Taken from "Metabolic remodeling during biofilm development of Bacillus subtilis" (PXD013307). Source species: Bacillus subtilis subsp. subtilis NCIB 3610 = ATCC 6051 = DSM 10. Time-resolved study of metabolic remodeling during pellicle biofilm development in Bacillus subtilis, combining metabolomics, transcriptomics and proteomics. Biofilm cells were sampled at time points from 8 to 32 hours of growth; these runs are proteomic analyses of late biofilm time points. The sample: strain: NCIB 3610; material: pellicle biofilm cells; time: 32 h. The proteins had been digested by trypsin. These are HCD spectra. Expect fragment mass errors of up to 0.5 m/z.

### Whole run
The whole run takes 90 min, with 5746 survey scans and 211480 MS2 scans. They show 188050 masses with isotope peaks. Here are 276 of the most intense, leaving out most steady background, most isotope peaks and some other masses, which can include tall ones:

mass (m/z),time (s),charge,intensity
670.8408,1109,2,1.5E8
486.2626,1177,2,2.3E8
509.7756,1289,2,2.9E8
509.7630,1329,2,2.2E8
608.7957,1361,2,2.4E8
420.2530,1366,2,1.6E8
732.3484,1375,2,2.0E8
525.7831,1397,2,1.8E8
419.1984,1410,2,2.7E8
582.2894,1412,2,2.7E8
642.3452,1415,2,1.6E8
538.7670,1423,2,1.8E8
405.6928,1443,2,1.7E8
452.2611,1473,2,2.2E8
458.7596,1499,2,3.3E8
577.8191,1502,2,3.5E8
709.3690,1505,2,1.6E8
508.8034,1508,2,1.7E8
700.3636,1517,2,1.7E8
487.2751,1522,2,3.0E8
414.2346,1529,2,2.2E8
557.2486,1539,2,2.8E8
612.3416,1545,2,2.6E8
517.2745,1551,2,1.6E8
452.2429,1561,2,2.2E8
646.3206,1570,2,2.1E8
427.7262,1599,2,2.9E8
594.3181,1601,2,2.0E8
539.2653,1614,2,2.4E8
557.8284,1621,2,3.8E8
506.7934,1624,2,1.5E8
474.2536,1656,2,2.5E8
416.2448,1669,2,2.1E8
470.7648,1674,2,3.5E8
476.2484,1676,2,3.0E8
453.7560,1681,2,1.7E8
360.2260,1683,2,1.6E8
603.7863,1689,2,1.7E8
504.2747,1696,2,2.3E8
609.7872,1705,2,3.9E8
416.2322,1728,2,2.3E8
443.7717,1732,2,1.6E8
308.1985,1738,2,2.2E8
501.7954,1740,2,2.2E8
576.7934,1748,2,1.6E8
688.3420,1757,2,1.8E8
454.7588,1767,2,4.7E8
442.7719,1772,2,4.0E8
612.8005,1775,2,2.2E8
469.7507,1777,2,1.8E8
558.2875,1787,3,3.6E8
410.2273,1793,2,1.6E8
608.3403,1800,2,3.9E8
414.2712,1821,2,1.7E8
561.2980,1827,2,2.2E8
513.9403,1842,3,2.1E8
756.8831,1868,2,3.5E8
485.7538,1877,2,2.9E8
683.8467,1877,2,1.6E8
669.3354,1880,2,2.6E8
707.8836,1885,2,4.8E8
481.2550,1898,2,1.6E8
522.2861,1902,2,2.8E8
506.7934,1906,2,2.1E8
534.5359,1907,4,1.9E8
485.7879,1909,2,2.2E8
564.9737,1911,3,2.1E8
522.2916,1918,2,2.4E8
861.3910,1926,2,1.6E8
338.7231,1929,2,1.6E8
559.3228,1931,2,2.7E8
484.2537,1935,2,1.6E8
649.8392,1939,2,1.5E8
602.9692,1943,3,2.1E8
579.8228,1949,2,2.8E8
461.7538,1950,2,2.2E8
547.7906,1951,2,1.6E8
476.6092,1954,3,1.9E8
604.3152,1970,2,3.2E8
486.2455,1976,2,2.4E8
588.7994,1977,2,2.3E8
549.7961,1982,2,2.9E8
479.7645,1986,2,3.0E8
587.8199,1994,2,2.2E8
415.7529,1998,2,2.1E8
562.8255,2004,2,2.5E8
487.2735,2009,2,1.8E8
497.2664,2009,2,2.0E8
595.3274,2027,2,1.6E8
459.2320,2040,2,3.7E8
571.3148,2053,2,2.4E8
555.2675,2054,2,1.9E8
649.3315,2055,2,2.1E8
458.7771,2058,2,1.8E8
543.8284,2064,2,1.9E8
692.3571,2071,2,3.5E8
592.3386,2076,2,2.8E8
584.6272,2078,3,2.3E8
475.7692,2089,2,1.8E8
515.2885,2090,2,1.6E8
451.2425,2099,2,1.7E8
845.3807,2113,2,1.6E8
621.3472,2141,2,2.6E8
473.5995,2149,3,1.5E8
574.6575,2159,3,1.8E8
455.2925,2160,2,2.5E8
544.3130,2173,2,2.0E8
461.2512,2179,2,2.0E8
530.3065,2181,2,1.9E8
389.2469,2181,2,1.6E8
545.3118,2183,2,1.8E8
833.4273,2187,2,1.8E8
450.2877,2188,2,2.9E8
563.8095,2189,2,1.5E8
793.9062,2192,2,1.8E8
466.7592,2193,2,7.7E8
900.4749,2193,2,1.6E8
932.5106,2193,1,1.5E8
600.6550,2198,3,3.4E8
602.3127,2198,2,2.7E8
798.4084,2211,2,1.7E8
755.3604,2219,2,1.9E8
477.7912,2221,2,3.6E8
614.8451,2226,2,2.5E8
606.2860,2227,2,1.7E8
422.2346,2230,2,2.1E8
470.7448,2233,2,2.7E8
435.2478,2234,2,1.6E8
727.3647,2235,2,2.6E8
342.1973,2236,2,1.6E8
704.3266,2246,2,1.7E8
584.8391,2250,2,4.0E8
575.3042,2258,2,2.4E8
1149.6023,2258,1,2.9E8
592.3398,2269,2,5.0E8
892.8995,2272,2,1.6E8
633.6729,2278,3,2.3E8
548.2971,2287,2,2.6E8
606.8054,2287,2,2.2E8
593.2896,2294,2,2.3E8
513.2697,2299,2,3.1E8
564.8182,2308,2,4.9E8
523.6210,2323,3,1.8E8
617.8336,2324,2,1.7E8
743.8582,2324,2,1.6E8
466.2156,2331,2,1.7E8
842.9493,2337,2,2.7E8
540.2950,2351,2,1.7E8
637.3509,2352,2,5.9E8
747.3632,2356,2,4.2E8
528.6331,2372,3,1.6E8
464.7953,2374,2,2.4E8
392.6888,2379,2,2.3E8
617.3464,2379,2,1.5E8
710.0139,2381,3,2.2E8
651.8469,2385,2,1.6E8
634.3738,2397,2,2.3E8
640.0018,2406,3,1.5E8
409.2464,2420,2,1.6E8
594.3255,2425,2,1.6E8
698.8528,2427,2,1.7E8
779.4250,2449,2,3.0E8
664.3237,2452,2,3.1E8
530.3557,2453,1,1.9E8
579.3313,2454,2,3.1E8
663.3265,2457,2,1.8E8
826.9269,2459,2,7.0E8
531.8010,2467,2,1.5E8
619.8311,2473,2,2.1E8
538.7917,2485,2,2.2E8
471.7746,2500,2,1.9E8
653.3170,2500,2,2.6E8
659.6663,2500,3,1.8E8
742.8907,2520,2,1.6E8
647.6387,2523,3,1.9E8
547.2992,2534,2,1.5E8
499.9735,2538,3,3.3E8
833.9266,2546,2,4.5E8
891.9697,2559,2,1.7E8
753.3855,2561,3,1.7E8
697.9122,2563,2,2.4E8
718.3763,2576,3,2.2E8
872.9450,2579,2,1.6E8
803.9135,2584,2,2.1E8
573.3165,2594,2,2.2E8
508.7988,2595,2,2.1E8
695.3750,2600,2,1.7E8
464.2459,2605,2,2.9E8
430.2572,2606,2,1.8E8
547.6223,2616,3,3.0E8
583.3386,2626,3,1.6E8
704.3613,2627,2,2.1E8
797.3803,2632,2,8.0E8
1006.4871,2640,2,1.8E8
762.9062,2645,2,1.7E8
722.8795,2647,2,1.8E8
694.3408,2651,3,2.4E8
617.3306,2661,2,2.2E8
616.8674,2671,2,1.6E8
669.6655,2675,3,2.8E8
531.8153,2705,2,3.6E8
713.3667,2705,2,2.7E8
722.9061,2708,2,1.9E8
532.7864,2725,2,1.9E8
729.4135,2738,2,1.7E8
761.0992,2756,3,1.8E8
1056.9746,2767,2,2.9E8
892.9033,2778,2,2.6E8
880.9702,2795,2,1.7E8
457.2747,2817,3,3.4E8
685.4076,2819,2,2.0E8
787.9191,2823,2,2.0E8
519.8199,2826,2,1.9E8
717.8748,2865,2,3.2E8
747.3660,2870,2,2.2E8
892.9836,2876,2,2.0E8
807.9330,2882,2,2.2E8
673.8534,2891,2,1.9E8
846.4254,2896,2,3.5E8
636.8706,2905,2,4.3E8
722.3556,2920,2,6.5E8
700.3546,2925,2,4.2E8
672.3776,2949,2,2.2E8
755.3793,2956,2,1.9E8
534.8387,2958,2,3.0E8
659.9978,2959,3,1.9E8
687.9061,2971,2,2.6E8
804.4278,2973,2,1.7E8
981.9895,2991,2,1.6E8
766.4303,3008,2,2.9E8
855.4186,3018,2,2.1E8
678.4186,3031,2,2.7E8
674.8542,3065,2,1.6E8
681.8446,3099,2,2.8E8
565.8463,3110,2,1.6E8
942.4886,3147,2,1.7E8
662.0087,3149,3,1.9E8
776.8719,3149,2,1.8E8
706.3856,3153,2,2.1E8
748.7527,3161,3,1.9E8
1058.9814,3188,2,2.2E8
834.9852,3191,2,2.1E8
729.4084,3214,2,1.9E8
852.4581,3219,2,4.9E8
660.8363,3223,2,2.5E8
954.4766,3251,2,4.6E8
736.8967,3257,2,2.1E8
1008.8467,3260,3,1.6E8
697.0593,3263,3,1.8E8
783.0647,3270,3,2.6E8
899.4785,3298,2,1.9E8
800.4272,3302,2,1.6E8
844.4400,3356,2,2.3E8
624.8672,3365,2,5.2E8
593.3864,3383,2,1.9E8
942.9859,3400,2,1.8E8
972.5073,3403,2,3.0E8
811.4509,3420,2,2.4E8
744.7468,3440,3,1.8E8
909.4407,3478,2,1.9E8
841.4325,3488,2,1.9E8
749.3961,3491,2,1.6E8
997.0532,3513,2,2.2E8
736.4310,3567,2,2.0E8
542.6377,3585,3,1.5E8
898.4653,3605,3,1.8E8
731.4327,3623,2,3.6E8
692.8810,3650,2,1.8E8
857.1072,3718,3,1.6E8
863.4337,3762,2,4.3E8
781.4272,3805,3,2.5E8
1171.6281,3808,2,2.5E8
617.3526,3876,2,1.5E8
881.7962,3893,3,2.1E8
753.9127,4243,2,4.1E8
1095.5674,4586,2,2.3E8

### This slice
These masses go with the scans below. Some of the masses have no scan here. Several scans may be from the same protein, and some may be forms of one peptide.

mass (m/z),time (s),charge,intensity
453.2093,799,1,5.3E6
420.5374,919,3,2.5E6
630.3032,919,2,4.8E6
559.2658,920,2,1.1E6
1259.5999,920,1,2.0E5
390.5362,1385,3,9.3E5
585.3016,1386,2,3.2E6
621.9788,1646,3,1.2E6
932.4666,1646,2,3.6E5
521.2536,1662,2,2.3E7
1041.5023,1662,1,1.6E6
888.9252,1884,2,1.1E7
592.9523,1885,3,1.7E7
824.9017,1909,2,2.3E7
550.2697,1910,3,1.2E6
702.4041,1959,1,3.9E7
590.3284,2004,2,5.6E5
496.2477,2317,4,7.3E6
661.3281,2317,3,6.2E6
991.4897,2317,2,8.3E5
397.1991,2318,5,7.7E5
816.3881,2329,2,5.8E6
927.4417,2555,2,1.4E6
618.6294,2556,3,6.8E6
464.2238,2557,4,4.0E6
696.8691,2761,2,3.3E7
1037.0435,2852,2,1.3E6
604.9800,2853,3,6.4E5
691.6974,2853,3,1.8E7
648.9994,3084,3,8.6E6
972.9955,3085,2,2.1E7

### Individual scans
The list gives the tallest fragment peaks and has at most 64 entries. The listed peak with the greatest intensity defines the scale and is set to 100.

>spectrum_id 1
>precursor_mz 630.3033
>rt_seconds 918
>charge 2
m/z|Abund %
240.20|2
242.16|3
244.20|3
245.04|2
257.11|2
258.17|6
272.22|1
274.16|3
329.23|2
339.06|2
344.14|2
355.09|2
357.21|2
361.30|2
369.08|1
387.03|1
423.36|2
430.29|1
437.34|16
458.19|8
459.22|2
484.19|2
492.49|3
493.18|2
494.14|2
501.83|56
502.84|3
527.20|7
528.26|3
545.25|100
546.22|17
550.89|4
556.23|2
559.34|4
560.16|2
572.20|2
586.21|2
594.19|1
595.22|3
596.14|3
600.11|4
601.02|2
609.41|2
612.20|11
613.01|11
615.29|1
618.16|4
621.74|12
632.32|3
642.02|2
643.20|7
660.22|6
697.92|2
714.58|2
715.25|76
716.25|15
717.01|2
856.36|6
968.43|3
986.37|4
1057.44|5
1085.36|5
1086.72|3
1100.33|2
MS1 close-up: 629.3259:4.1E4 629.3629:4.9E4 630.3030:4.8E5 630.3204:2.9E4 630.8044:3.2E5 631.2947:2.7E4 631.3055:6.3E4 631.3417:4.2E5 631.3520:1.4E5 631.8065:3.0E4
Annotation: 274.16 y2, 545.25 y5, 660.22 y6, 437.34 y8 2+, 501.83 y9 2+, 559.34 y10 2+, 258.17 b3, 600.11 b6, 715.25 b7, 986.37 b10, 1085.36 b11, 257.11 y2-NH3, 344.14 y3-NH3, 527.20 y5-H2O, 643.20 y6-NH3, 856.36 y8-NH3, 369.08 b4-H2O, 968.43 b10-H2O, 572.20 a6, 1057.44 a11, 546.22 y5 isotope, 601.02 b6 isotope, 716.25 b7 isotope
Interpretation: AADEGRDPSSVR [firm]

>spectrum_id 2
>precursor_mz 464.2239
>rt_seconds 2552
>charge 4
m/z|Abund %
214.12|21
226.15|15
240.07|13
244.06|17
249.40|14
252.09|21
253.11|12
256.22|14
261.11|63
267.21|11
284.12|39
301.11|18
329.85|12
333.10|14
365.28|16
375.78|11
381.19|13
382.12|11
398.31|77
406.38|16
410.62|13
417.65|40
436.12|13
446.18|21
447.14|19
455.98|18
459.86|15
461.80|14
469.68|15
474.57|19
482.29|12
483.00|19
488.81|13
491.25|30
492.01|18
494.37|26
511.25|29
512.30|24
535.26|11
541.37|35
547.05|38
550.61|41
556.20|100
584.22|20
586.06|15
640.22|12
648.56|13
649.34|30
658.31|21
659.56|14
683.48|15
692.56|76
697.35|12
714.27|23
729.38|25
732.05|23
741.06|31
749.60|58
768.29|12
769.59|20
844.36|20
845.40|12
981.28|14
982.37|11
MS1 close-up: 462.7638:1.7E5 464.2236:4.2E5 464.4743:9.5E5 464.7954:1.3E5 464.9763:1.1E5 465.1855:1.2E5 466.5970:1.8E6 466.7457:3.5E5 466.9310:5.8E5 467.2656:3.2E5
Annotation: 261.11 y2, 398.31 y3, 511.25 y4, 256.22 y4 2+, 658.31 y5, 729.38 y6, 844.36 y7, 491.25 y8 2+, 556.20 y9 2+, 692.56 y11 2+, 749.60 y12 2+, 244.06 y2-NH3, 381.19 y3-NH3, 459.86 precursor-H2O 4+, 845.40 y7 isotope
Interpretation: GLWNSWEHDAFIHNK [firm]

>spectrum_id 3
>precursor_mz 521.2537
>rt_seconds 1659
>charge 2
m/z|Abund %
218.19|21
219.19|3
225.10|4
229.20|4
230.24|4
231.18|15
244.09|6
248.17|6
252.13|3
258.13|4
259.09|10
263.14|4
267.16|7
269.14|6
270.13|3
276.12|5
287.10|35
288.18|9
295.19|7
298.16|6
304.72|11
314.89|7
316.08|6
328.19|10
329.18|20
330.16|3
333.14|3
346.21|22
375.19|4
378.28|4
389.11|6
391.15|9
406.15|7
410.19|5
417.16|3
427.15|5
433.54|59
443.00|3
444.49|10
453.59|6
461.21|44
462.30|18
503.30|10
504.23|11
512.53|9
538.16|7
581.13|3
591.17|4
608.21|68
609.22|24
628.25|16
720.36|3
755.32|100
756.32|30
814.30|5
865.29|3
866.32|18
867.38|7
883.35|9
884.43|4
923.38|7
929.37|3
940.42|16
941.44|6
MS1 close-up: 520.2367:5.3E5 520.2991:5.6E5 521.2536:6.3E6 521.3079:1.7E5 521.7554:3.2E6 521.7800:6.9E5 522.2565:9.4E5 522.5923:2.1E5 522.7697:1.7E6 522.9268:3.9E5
Annotation: 218.19 y2, 346.21 y3, 461.21 y4, 231.18 y4 2+, 608.21 y5, 304.72 y5 2+, 755.32 y6, 883.35 y7, 940.42 y8, 287.10 b3, 328.19 y3-H2O, 329.18 y3-NH3, 865.29 y7-H2O, 866.32 y7-NH3, 923.38 y8-NH3, 269.14 b3-H2O, 417.16 b4-NH3, 259.09 a3, 406.15 a4, 512.53 precursor-H2O 2+, 462.30 y4 isotope, 609.22 y5 isotope, 756.32 y6 isotope, 884.43 y7 isotope, 941.44 y8 isotope
Interpretation: TGQFFDQAK [firm]

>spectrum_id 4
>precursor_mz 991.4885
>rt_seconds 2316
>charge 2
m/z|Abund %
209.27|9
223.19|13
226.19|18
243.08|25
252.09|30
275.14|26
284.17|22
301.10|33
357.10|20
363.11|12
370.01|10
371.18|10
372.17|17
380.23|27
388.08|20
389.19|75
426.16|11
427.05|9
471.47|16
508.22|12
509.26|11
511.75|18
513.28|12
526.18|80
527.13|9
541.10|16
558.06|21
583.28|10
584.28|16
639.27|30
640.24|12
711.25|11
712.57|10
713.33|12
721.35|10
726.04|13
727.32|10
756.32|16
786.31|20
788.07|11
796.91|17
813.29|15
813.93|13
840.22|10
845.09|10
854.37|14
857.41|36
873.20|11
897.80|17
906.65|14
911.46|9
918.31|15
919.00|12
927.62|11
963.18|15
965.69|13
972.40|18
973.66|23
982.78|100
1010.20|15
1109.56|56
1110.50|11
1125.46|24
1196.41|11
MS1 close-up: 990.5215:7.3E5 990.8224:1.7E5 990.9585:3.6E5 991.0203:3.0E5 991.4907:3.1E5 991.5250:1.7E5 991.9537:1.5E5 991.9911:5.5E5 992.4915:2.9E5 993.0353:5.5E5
Relative to scan 2, this peptide measures about 128.10 Da heavier. Shifted by that mass: scan 2's y2 to 389.19 (y3 here), y3 to 526.18 (y4 here), y4 to 639.27 (y5 here), y5 to 786.31 (y6 here), y6 to 857.41 (y7 here).
Annotation: 275.14 y2, 389.19 y3, 526.18 y4, 639.27 y5, 786.31 y6, 857.41 y7, 972.40 y8, 1109.56 y9, 756.32 y12 2+, 813.29 y13 2+, 357.10 b3, 558.06 b5, 873.20 b7, 1125.46 b9, 1196.41 b10, 372.17 y3-NH3, 508.22 y4-H2O, 541.10 b5-NH3, 727.32 b6-NH3, 982.78 precursor-H2O 2+, 527.13 y4 isotope, 640.24 y5 isotope, 1110.50 y9 isotope
Interpretation: GLWNSWEHDAFIHNKK [firm]

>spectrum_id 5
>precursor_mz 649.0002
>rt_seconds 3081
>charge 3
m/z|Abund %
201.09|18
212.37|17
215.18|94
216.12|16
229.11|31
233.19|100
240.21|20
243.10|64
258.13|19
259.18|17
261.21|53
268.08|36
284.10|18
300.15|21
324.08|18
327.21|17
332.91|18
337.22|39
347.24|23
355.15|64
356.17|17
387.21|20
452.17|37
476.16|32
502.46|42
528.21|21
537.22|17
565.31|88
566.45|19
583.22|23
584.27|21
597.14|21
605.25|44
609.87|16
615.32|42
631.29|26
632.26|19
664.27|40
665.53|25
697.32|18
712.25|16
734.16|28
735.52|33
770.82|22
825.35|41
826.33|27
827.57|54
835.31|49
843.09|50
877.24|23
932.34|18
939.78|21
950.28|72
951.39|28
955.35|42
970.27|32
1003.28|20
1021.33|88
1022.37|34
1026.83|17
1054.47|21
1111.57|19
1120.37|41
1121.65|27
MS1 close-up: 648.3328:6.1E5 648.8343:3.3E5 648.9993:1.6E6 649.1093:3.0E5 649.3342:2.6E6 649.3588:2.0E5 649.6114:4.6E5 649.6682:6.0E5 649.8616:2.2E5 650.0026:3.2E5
Annotation: 347.24 y3, 476.16 y4, 605.25 y5, 734.16 y6, 835.31 y7, 950.28 y8, 1021.33 y9, 1120.37 y10, 843.09 y16 2+, 261.21 b2, 528.21 b5, 615.32 b6, 712.25 b7, 825.35 b8, 735.52 b14 2+, 258.13 y2-H2O, 932.34 y8-H2O, 243.10 b2-H2O, 233.19 a2, 387.21 a4, 826.33 b8 isotope, 951.39 y8 isotope, 1022.37 y9 isotope
Interpretation: IFPGISPIVADTEEEAEK [firm]

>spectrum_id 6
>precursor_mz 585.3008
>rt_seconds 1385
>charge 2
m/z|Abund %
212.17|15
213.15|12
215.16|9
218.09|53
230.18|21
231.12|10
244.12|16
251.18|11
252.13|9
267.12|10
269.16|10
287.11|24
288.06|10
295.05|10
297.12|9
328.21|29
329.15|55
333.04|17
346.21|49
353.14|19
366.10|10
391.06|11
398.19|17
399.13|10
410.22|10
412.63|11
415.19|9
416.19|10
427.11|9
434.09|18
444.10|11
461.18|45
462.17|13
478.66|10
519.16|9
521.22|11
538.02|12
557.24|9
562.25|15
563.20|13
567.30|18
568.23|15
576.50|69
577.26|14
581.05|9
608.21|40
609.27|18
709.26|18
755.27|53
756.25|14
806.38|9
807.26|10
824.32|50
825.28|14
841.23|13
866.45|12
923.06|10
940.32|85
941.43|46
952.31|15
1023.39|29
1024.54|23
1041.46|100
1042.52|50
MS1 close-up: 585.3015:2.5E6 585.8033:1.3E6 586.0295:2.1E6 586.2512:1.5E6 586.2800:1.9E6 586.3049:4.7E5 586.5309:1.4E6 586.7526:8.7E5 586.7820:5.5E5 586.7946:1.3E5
Relative to scan 3, this peptide measures about 128.09 Da heavier. Shared peaks include that scan's y2, y3, y4, y5, y6 and y8. Shifted by that mass: that scan's b3 to 415.19 (b4 here).
Annotation: 218.09 y2, 346.21 y3, 461.18 y4, 608.21 y5, 755.27 y6, 940.32 y8, 1041.46 y9, 521.22 y9 2+, 230.18 b2, 287.11 b3, 415.19 b4, 562.25 b5, 709.26 b6, 824.32 b7, 952.31 b8, 1023.39 b9, 329.15 y3-NH3, 444.10 y4-NH3, 212.17 b2-H2O, 269.16 b3-H2O, 398.19 b4-NH3, 806.38 b7-H2O, 807.26 b7-NH3, 576.50 precursor-H2O 2+, 462.17 y4 isotope, 609.27 y5 isotope, 756.25 y6 isotope, 825.28 b7 isotope, 941.43 y8 isotope, 1024.54 b9 isotope, 1042.52 y9 isotope
Interpretation: KTGQFFDQAK [firm]

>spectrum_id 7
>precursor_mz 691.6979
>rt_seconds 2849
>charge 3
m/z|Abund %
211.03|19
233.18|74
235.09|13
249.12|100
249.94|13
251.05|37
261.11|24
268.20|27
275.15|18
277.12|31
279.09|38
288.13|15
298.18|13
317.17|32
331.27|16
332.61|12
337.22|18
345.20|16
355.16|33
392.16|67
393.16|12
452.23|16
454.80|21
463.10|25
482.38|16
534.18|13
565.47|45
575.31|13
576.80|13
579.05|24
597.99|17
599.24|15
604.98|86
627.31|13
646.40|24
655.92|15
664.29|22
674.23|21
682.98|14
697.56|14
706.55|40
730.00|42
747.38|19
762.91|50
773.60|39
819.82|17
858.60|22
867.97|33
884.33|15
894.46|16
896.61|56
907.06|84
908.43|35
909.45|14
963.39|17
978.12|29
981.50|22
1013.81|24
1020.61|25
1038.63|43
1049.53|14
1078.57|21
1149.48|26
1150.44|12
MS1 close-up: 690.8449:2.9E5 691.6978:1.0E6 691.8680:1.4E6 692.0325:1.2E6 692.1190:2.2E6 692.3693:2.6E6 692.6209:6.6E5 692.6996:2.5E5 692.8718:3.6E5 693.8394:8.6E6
Relative to scan 5, the neutral mass is about 128.09 Da heavier. Shared peaks include scan 5's b2. Shifted by that mass, divided by the ion's charge: that scan's y7 to 963.39 (y8 here), y8 to 1078.57 (y9 here), y9 to 1149.48 (y10 here), y16 2+ to 907.06 (y17 2+ here).
Annotation: 275.15 y2, 963.39 y8, 482.38 y8 2+, 1078.57 y9, 1149.48 y10, 575.31 y10 2+, 454.80 y12 3+, 730.00 y13 2+, 773.60 y14 2+, 858.60 y16 2+, 907.06 y17 2+, 604.98 y17 3+, 261.11 b2, 463.10 b9 2+, 233.18 a2, 1150.44 y10 isotope
Interpretation: IFPGISPIVADTEEEAEKK [good]

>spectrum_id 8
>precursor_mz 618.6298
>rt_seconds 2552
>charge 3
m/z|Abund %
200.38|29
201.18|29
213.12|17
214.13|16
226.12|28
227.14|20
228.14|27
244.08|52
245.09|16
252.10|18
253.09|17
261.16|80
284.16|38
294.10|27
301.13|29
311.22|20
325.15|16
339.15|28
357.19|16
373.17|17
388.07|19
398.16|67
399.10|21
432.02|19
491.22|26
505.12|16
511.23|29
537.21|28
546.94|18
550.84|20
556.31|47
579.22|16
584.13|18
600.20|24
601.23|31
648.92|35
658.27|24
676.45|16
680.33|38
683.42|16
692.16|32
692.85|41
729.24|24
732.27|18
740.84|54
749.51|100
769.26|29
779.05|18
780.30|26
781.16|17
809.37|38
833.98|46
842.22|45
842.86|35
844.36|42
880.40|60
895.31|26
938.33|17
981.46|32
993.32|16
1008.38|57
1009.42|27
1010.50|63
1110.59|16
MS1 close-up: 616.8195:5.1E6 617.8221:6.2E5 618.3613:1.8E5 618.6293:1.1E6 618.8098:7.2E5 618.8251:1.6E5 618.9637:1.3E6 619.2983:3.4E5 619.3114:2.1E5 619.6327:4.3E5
Same neutral mass as scan 2, at another charge and at about the same time. Recurring here: that scan's y2, y3, y4, y5, y7, y8 2+, y11 2+ and y12 2+.
Annotation: 261.16 y2, 398.16 y3, 511.23 y4, 658.27 y5, 844.36 y7, 981.46 y8, 491.22 y8 2+, 1110.59 y9, 648.92 y10 2+, 692.16 y11 2+, 749.51 y12 2+, 842.22 y13 2+, 357.19 b3, 1010.50 b8, 683.42 y11-H2O 2+, 339.15 b3-H2O, 729.24 y6 or b12 2+, 399.10 y3 isotope
Interpretation: GLWNSWEHDAFIHNK [firm]

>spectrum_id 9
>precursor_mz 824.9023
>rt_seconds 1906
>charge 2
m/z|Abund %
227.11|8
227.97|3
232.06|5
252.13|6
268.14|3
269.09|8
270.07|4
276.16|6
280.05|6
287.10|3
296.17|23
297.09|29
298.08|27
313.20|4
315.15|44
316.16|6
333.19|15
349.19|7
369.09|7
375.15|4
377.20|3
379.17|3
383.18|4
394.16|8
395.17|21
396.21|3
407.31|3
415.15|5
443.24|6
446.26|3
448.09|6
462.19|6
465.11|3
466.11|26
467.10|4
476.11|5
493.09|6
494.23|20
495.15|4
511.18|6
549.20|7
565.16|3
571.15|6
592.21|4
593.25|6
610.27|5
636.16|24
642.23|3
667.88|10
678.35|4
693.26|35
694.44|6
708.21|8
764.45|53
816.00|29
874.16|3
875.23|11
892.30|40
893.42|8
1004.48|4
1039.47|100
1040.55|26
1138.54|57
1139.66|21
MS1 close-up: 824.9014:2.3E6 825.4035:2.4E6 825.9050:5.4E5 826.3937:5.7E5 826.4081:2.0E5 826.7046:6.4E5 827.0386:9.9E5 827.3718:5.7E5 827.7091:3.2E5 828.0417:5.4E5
Annotation: 232.06 y2, 333.19 y3, 462.19 y4, 549.20 y5, 636.16 y6, 693.26 y7, 764.45 y8, 892.30 y9, 1039.47 y10, 1138.54 y11, 667.88 y13 2+, 315.15 b3, 511.18 b5, 610.27 b6, 297.09 b3-H2O, 394.16 b4-H2O, 395.17 b4-NH3, 494.23 b5-NH3, 592.21 b6-H2O, 593.25 b6-NH3, 287.10 a3, 816.00 precursor-H2O 2+, 396.21 b4-NH3 isotope, 495.15 b5-NH3 isotope, 694.44 y7 isotope, 893.42 y9 isotope, 1040.55 y10 isotope, 1139.66 y11 isotope
Interpretation: QGEPVVFQAGSSETGR [firm]

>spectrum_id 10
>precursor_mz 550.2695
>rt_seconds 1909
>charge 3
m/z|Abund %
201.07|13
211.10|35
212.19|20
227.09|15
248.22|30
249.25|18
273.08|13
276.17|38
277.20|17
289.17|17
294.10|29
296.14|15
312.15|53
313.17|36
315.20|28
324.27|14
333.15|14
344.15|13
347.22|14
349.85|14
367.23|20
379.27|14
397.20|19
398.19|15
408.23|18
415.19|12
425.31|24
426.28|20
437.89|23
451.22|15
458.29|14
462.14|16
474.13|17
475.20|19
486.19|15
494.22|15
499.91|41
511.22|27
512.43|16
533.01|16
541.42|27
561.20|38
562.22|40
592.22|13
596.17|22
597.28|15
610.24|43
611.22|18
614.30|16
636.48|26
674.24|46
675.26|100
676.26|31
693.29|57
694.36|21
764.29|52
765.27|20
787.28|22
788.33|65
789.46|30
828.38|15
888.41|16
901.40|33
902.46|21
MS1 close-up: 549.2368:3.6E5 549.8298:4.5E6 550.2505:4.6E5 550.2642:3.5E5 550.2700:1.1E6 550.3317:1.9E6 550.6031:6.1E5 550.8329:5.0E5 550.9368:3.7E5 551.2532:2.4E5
Same neutral mass as scan 9, at another charge and at about the same time. Recurring here: that scan's b5, b6, y3, y4, y7 and y8.
Annotation: 333.15 y3, 462.14 y4, 693.29 y7, 764.29 y8, 511.22 b5, 610.24 b6, 494.22 b5-NH3, 315.20 b3 or y3-H2O, 611.22 b6 isotope, 694.36 y7 isotope, 765.27 y8 isotope
Interpretation: QGEPVVFQAGSSETGR [firm]

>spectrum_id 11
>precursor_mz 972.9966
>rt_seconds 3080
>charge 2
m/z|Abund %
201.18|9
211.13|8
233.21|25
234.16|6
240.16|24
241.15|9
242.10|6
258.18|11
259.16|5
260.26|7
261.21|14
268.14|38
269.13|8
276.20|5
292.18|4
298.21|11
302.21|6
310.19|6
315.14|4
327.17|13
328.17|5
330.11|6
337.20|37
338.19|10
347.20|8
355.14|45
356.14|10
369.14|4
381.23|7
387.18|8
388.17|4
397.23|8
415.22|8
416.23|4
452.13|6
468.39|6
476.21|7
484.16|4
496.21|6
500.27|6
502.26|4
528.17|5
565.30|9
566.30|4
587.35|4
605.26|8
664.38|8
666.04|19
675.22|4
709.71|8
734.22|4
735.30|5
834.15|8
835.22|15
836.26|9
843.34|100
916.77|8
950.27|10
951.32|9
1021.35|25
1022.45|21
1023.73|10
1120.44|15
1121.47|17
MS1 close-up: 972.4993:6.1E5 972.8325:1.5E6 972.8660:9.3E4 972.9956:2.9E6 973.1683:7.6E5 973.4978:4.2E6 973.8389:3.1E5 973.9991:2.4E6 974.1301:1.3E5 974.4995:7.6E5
The same neutral mass as scan 5, at another charge and at about the same time. Recurring here: scan 5's y4, y5, y6, y7, y8, y9, y10 and y16 2+.
Annotation: 276.20 y2, 347.20 y3, 476.21 y4, 605.26 y5, 734.22 y6, 835.22 y7, 950.27 y8, 1021.35 y9, 1120.44 y10, 666.04 y12 2+, 843.34 y16 2+, 261.21 b2, 415.22 b4, 528.17 b5, 397.23 b4-H2O, 233.21 a2, 387.18 a4, 500.27 a5, 836.26 y7 isotope
Interpretation: IFPGISPIVADTEEEAEK [firm]

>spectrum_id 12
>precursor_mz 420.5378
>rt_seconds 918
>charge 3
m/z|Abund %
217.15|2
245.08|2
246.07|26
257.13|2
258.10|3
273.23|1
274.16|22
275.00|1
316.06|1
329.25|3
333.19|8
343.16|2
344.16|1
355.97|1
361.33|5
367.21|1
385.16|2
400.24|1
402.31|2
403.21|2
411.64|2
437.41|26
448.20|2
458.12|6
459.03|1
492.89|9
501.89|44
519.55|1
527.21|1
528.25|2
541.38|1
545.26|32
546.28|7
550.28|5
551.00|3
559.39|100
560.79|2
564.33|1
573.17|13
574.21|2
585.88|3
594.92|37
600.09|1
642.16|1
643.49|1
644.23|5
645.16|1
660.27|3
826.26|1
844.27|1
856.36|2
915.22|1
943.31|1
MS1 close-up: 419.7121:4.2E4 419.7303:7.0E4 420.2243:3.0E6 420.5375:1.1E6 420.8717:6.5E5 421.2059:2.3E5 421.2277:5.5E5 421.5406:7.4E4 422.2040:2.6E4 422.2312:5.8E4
Same neutral mass as scan 1, in a different charge state and at about the same time. Recurring here: that scan's b3, y2, y5, y6, y8 2+, y9 2+ and y10 2+.
Annotation: 274.16 y2, 361.33 y3, 448.20 y4, 545.26 y5, 660.27 y6, 437.41 y8 2+, 501.89 y9 2+, 559.39 y10 2+, 594.92 y11 2+, 258.10 b3, 492.89 y9-H2O 2+, 550.28 y10-H2O 2+, 585.88 y11-H2O 2+, 546.28 y5 isotope
Interpretation: AADEGRDPSSVR [firm]

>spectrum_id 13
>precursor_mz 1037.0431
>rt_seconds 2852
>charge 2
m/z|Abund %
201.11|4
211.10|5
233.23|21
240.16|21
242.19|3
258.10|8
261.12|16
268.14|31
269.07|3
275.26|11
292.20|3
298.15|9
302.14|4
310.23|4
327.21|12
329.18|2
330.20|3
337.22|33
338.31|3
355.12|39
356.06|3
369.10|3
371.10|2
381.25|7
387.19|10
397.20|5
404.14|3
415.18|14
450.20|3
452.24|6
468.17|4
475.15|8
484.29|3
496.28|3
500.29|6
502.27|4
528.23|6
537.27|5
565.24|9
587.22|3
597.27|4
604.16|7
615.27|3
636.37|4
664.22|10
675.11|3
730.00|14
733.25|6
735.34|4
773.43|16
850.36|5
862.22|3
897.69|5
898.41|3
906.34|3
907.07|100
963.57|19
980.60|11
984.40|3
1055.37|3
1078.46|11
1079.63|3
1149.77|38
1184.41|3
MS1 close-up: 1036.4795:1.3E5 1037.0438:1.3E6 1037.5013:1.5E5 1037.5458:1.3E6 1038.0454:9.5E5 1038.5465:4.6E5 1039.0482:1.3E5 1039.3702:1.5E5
The same neutral mass as scan 7, in a different charge state and at about the same time. Recurring here: that scan's b2, y2, y8, y9, y10, y13 2+, y14 2+ and y17 2+.
Annotation: 275.26 y2, 404.14 y3, 475.15 y4, 604.16 y5, 733.25 y6, 862.22 y7, 963.57 y8, 1078.46 y9, 1149.77 y10, 730.00 y13 2+, 773.43 y14 2+, 907.07 y17 2+, 980.60 y18 2+, 261.12 b2, 415.18 b4, 528.23 b5, 615.27 b6, 258.10 y2-NH3, 397.20 b4-H2O, 597.27 b6-H2O, 233.23 a2, 330.20 a3, 500.29 a5, 387.19 a4 or y3-NH3, 1079.63 y9 isotope
Interpretation: IFPGISPIVADTEEEAEKK [firm]

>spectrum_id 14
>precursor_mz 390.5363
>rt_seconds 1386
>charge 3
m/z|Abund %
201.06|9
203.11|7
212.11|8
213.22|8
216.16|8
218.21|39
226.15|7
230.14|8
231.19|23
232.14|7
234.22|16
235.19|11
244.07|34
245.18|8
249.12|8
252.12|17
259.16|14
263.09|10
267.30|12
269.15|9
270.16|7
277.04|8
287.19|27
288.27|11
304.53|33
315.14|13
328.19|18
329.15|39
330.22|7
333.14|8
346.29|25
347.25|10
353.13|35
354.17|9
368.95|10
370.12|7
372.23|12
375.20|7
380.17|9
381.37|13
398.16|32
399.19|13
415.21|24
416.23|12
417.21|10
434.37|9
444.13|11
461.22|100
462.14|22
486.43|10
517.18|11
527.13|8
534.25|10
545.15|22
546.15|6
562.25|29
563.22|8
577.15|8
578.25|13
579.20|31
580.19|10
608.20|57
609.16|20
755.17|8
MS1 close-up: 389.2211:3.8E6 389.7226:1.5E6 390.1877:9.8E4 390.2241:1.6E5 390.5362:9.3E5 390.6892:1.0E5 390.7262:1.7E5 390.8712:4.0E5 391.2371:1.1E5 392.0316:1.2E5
The same neutral mass as scan 6, at another charge and at about the same time. The peaks in common include that scan's b2, b3, b4, b5, y2, y4 and y5.
Annotation: 218.21 y2, 461.22 y4, 608.20 y5, 304.53 y5 2+, 230.14 b2, 287.19 b3, 415.21 b4, 562.25 b5, 328.19 y3-H2O, 329.15 y3-NH3, 212.11 b2-H2O, 269.15 b3-H2O, 398.16 b4-NH3, 259.16 a3, 346.29 y3 or b6-H2O 2+, 462.14 y4 isotope, 563.22 b5 isotope, 609.16 y5 isotope
Interpretation: KTGQFFDQAK [firm]

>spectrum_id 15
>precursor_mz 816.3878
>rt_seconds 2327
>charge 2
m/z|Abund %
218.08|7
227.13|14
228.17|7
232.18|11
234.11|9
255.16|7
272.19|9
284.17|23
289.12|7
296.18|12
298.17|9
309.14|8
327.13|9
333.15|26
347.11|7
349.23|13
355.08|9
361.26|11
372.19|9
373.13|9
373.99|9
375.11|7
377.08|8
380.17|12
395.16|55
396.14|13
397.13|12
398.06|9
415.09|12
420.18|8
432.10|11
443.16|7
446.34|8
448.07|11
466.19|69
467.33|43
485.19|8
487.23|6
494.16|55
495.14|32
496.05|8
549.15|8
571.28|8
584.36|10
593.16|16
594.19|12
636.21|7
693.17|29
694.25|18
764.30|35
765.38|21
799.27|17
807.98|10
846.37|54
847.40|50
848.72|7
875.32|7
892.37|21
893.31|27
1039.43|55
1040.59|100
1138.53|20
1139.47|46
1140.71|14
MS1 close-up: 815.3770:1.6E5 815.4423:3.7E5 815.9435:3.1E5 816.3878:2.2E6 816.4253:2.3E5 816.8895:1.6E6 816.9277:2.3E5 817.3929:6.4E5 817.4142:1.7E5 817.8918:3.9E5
Against scan 10, this peptide measures about 17.03 Da lighter. Shared peaks include that scan's y3, y7 and y8. Shifted by that mass: scan 10's b5 to 494.16, b6 to 593.16.
Annotation: 232.18 y2, 333.15 y3, 549.15 y5, 636.21 y6, 693.17 y7, 764.30 y8, 892.37 y9, 1039.43 y10, 1138.53 y11, 298.17 b3, 395.16 b4, 494.16 b5, 593.16 b6, 875.32 y9-NH3, 377.08 b4-H2O, 466.19 a5, 396.14 b4 isotope, 765.38 y8 isotope
Interpretation: (pyro)-QGEPVVFQAGSSETGR [firm]

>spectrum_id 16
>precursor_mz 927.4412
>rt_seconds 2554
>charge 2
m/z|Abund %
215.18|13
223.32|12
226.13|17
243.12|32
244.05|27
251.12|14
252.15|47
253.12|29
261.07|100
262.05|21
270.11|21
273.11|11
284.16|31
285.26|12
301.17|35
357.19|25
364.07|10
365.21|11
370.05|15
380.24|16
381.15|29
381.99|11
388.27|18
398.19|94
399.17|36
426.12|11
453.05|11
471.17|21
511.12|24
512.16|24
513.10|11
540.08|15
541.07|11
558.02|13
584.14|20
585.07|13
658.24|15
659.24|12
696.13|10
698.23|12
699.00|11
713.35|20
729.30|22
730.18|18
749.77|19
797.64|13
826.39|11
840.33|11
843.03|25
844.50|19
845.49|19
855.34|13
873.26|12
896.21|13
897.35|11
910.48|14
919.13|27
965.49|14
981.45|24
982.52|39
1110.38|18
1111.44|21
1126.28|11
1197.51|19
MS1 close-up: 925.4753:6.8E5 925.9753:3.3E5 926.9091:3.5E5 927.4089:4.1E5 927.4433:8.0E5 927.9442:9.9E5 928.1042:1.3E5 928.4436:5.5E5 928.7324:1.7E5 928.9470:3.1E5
Same neutral mass as scan 8, in a different charge state and at about the same time. The peaks in common include that scan's b3, y2, y3, y4, y5, y7, y8 and y9.
Annotation: 261.07 y2, 398.19 y3, 511.12 y4, 658.24 y5, 729.30 y6, 844.50 y7, 981.45 y8, 1110.38 y9, 357.19 b3, 471.17 b4, 873.26 b7, 243.12 y2-H2O, 380.24 y3-H2O, 381.15 y3-NH3, 826.39 y7-H2O, 855.34 b7-H2O, 381.99 y3-NH3 isotope, 399.17 y3 isotope
Interpretation: GLWNSWEHDAFIHNK [firm]

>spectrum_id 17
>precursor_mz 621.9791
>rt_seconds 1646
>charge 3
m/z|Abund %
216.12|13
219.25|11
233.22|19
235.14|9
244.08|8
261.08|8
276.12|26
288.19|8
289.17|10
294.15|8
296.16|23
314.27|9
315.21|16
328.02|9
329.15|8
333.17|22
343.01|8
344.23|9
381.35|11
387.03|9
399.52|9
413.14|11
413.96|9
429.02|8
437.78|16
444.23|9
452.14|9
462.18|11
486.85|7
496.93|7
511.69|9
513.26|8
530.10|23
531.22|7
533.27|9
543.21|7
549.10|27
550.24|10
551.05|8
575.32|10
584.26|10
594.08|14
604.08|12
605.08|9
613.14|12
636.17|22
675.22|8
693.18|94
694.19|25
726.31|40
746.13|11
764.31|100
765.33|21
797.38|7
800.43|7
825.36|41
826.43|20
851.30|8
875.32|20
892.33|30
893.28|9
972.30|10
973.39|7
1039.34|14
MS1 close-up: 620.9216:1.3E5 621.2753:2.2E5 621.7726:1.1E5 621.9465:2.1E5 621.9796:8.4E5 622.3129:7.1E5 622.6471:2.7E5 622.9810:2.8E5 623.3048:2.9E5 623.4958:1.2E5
Compared with scan 9, this peptide measures about 215.13 Da heavier. Recurring here: scan 9's y3, y4, y5, y6, y7, y8, y9 and y10. Moved by the same mass: that scan's b3 to 530.10 (b5 here), b5 to 726.31 (b7 here), b6 to 825.36 (b8 here).
Annotation: 333.17 y3, 462.18 y4, 549.10 y5, 636.17 y6, 693.18 y7, 764.31 y8, 892.33 y9, 1039.34 y10, 216.12 b2, 344.23 b3, 530.10 b5, 314.27 b6 2+, 726.31 b7, 825.36 b8, 413.14 b8 2+, 972.30 b9, 486.85 b9 2+, 444.23 y4-H2O, 675.22 y7-H2O, 797.38 a8, 550.24 y5 isotope, 694.19 y7 isotope, 765.33 y8 isotope, 826.43 b8 isotope, 893.28 y9 isotope, 973.39 b9 isotope
Interpretation: SKQGEPVVFQAGSSETGR [firm]

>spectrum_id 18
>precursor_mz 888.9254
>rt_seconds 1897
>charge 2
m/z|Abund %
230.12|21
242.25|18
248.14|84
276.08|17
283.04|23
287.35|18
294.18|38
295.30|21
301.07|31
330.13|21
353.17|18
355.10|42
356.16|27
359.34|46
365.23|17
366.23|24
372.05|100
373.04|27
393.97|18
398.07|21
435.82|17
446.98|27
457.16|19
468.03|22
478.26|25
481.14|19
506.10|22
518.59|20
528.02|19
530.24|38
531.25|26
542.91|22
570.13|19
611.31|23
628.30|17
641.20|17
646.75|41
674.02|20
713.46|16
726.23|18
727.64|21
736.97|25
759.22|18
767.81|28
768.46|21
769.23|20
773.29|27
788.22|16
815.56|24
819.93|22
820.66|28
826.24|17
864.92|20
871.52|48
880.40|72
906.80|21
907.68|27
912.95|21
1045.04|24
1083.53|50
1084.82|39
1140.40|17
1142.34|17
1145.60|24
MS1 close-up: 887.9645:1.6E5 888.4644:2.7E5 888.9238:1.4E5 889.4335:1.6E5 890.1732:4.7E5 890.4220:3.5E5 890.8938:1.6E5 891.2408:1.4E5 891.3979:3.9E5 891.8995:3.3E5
Annotation: 248.14 y2, 506.10 y4, 820.66 y7, 1145.60 y10, 646.75 y11 2+, 301.07 b3, 372.05 b4, 230.12 y2-H2O, 283.04 b3-H2O, 355.10 b4-NH3, 457.16 a5, 880.40 precursor-H2O 2+, 373.04 b4 isotope
Interpretation: NADAIFTHSNSLEETK [firm]

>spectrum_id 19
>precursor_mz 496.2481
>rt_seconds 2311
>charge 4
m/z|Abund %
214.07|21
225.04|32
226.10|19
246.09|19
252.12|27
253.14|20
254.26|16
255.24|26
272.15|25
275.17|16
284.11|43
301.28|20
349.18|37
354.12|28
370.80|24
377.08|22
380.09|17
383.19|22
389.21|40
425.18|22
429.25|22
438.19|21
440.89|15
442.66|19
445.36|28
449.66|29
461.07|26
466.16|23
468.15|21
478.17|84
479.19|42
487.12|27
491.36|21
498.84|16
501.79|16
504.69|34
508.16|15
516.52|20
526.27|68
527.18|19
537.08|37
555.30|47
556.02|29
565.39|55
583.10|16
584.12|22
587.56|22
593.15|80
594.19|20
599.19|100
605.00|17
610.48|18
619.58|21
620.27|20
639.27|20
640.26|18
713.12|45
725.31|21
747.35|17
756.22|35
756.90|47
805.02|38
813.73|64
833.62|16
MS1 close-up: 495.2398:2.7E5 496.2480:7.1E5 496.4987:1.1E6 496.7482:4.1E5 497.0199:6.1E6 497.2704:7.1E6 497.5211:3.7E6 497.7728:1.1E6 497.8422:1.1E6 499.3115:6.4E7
Same neutral mass as scan 4, at another charge and at about the same time. Recurring here: that scan's y2, y3, y4, y5, y12 2+ and y13 2+.
Annotation: 275.17 y2, 389.21 y3, 526.27 y4, 639.27 y5, 555.30 y9 2+, 713.12 y11 2+, 756.22 y12 2+, 504.69 y12 3+, 813.73 y13 2+, 599.19 b10 2+, 527.18 y4 isotope
Interpretation: GLWNSWEHDAFIHNKK [firm]

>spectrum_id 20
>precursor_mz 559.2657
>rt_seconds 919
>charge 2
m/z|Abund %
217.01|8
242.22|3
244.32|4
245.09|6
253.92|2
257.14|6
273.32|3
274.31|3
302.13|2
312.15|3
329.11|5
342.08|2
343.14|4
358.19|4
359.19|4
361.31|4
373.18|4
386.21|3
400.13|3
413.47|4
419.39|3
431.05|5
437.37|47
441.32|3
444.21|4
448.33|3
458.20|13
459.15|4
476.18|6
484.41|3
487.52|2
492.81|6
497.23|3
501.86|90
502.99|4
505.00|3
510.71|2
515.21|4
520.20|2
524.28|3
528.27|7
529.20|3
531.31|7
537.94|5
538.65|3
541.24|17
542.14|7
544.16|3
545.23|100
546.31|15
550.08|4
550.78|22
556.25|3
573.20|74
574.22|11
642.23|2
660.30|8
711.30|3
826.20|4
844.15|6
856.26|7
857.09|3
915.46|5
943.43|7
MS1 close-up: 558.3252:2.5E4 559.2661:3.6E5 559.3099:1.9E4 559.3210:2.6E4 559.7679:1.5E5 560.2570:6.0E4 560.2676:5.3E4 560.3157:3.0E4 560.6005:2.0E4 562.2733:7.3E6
Against scan 12, this peptide measures about 142.07 Da lighter. The two peak together, so the shorter may have broken off the longer in the ion source. Recurring here: that scan's y3, y4, y5, y6, y8 2+ and y9 2+.
Annotation: 361.31 y3, 448.33 y4, 545.23 y5, 660.30 y6, 437.37 y8 2+, 501.86 y9 2+, 245.09 b2, 302.13 b3, 458.20 b4, 573.20 b5, 943.43 b9, 257.14 y2-NH3, 343.14 y3-H2O, 528.27 y5-NH3, 556.25 b5-NH3, 217.01 a2, 459.15 b4 isotope, 529.20 y5-NH3 isotope, 546.31 y5 isotope, 574.22 b5 isotope
Interpretation: DEGRDPSSVR [firm]

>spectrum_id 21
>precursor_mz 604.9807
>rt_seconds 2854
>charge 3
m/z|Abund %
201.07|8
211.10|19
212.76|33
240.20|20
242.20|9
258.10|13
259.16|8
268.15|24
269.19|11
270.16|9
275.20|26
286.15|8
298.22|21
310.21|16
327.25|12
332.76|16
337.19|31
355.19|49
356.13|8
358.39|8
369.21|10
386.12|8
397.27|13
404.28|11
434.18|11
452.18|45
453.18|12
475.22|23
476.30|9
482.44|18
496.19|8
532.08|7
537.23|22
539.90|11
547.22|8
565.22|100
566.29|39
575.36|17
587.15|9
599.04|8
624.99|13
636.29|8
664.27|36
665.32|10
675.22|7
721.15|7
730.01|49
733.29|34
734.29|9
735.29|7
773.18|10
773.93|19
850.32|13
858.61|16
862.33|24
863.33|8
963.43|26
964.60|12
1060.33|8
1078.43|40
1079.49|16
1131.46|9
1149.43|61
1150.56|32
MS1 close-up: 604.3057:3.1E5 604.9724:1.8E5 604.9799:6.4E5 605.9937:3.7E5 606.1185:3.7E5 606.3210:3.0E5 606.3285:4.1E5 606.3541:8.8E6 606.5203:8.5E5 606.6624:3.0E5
Relative to scan 13, this peptide measures about 260.15 Da lighter. The two peak together, so the shorter may have broken off the longer in the ion source. Shared peaks include scan 13's y4, y6, y7, y8, y9, y10, y13 2+ and y14 2+. Moved by the same mass: that scan's b5 to 268.15 (b3 here), b6 to 355.19 (b4 here).
Annotation: 275.20 y2, 404.28 y3, 475.22 y4, 733.29 y6, 862.33 y7, 963.43 y8, 482.44 y8 2+, 1078.43 y9, 539.90 y9 2+, 1149.43 y10, 575.36 y10 2+, 624.99 y11 2+, 730.01 y13 2+, 773.18 y14 2+, 858.61 y16 2+, 268.15 b3, 355.19 b4, 452.18 b5, 565.22 b6, 664.27 b7, 850.32 b9, 258.10 y2-NH3, 1060.33 y9-H2O, 1131.46 y10-H2O, 337.19 b4-H2O, 434.18 b5-H2O, 547.22 b6-H2O, 240.20 a3, 537.23 a6, 599.04 precursor-H2O 3+, 356.13 b4 isotope, 453.18 b5 isotope, 566.29 b6 isotope, 665.32 b7 isotope, 734.29 y6 isotope, 863.33 y7 isotope, 964.60 y8 isotope, 1079.49 y9 isotope, 1150.56 y10 isotope
Interpretation: PGISPIVADTEEEAEKK [firm]

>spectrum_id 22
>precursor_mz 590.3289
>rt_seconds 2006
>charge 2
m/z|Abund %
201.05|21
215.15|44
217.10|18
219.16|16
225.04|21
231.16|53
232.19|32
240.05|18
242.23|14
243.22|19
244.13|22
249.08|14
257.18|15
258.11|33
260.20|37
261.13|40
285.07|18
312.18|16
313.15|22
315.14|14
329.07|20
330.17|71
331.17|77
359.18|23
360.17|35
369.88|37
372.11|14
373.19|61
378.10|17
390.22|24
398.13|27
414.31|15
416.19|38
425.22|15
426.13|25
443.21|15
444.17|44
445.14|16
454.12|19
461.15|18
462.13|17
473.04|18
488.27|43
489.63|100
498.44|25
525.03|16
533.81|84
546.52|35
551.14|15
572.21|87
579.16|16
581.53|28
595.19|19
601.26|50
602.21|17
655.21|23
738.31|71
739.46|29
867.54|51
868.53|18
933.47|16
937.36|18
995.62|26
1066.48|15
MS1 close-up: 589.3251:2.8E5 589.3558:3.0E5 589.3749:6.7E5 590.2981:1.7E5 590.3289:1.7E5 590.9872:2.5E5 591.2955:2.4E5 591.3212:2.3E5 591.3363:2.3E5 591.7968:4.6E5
Annotation: 373.19 y3, 488.27 y4, 601.26 y5, 738.31 y6, 369.88 y6 2+, 867.54 y7, 995.62 y8, 498.44 y8 2+, 1066.48 y9, 533.81 y9 2+, 313.15 b3, 579.16 b5, 257.18 y2-NH3, 425.22 b4-NH3, 285.07 a3, 414.31 a4, 581.53 precursor-H2O 2+, 602.21 y5 isotope, 739.46 y6 isotope, 868.53 y7 isotope
Interpretation: IAQEHLDVVR [firm]

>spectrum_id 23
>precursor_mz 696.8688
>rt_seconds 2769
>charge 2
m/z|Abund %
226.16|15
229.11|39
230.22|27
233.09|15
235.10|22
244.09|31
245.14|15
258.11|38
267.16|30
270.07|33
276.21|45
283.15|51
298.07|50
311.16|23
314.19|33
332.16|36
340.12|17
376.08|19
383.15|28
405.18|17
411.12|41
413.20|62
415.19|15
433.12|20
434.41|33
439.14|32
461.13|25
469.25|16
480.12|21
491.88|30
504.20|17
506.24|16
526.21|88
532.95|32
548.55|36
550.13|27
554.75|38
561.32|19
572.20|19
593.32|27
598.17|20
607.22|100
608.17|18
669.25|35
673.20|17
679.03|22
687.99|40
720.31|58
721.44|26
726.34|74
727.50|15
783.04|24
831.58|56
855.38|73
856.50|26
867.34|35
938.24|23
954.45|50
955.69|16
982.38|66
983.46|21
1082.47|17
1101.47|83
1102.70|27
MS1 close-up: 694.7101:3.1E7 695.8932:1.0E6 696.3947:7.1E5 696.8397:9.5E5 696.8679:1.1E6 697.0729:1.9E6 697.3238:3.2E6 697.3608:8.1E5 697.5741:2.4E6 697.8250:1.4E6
Annotation: 572.20 y5, 669.25 y6, 726.34 y7, 855.38 y8, 954.45 y9, 1082.47 y10, 311.16 b2, 439.14 b3, 283.15 a2, 411.12 a3, 687.99 precursor-H2O 2+, 727.50 y7 isotope, 856.50 y8 isotope
Interpretation: YFQVEGPLNIGR [firm]

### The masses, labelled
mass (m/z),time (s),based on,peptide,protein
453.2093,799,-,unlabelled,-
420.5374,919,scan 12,AADEGRDPSSVR,cmoJ
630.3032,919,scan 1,AADEGRDPSSVR,cmoJ
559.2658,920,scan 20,DEGRDPSSVR,cmoJ
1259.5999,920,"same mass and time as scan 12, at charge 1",AADEGRDPSSVR,cmoJ
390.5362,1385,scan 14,KTGQFFDQAK,cmoJ
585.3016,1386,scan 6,KTGQFFDQAK,cmoJ
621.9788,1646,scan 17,SKQGEPVVFQAGSSETGR,cmoJ
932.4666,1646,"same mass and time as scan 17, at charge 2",SKQGEPVVFQAGSSETGR,cmoJ
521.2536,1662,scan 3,TGQFFDQAK,cmoJ
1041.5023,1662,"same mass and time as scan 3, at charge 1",TGQFFDQAK,cmoJ
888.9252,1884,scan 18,NADAIFTHSNSLEETK,cmoJ
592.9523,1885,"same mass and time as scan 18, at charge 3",NADAIFTHSNSLEETK,cmoJ
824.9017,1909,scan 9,QGEPVVFQAGSSETGR,cmoJ
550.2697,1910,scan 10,QGEPVVFQAGSSETGR,cmoJ
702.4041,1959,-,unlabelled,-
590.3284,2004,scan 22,IAQEHLDVVR,cmoJ
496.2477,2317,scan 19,GLWNSWEHDAFIHNKK,cmoJ
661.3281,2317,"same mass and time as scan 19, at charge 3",GLWNSWEHDAFIHNKK,cmoJ
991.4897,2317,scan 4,GLWNSWEHDAFIHNKK,cmoJ
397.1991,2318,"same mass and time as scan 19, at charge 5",GLWNSWEHDAFIHNKK,cmoJ
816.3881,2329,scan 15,(pyro)-QGEPVVFQAGSSETGR,cmoJ
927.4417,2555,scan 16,GLWNSWEHDAFIHNK,cmoJ
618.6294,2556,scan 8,GLWNSWEHDAFIHNK,cmoJ
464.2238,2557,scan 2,GLWNSWEHDAFIHNK,cmoJ
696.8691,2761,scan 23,YFQVEGPLNIGR,cmoJ
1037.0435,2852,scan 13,IFPGISPIVADTEEEAEKK,cmoJ
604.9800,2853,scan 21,PGISPIVADTEEEAEKK,cmoJ
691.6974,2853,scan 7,IFPGISPIVADTEEEAEKK,cmoJ
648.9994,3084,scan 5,IFPGISPIVADTEEEAEK,cmoJ
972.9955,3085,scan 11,IFPGISPIVADTEEEAEK,cmoJ

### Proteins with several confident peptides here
- Scans 1, 2, 3, 4, 5, 6, 7, 8, 9, 10, 11, 12, 13, 14, 15, 16, 17, 18, 19, 20, 21, 22 and 23: 14 peptides of N-acetyl-S-alkylcysteine sulfoxide monooxygenase (cmoJ, O34974). These scans cover residues 151-185, 195-224, 230-245 and 255-285 of its 442 residues.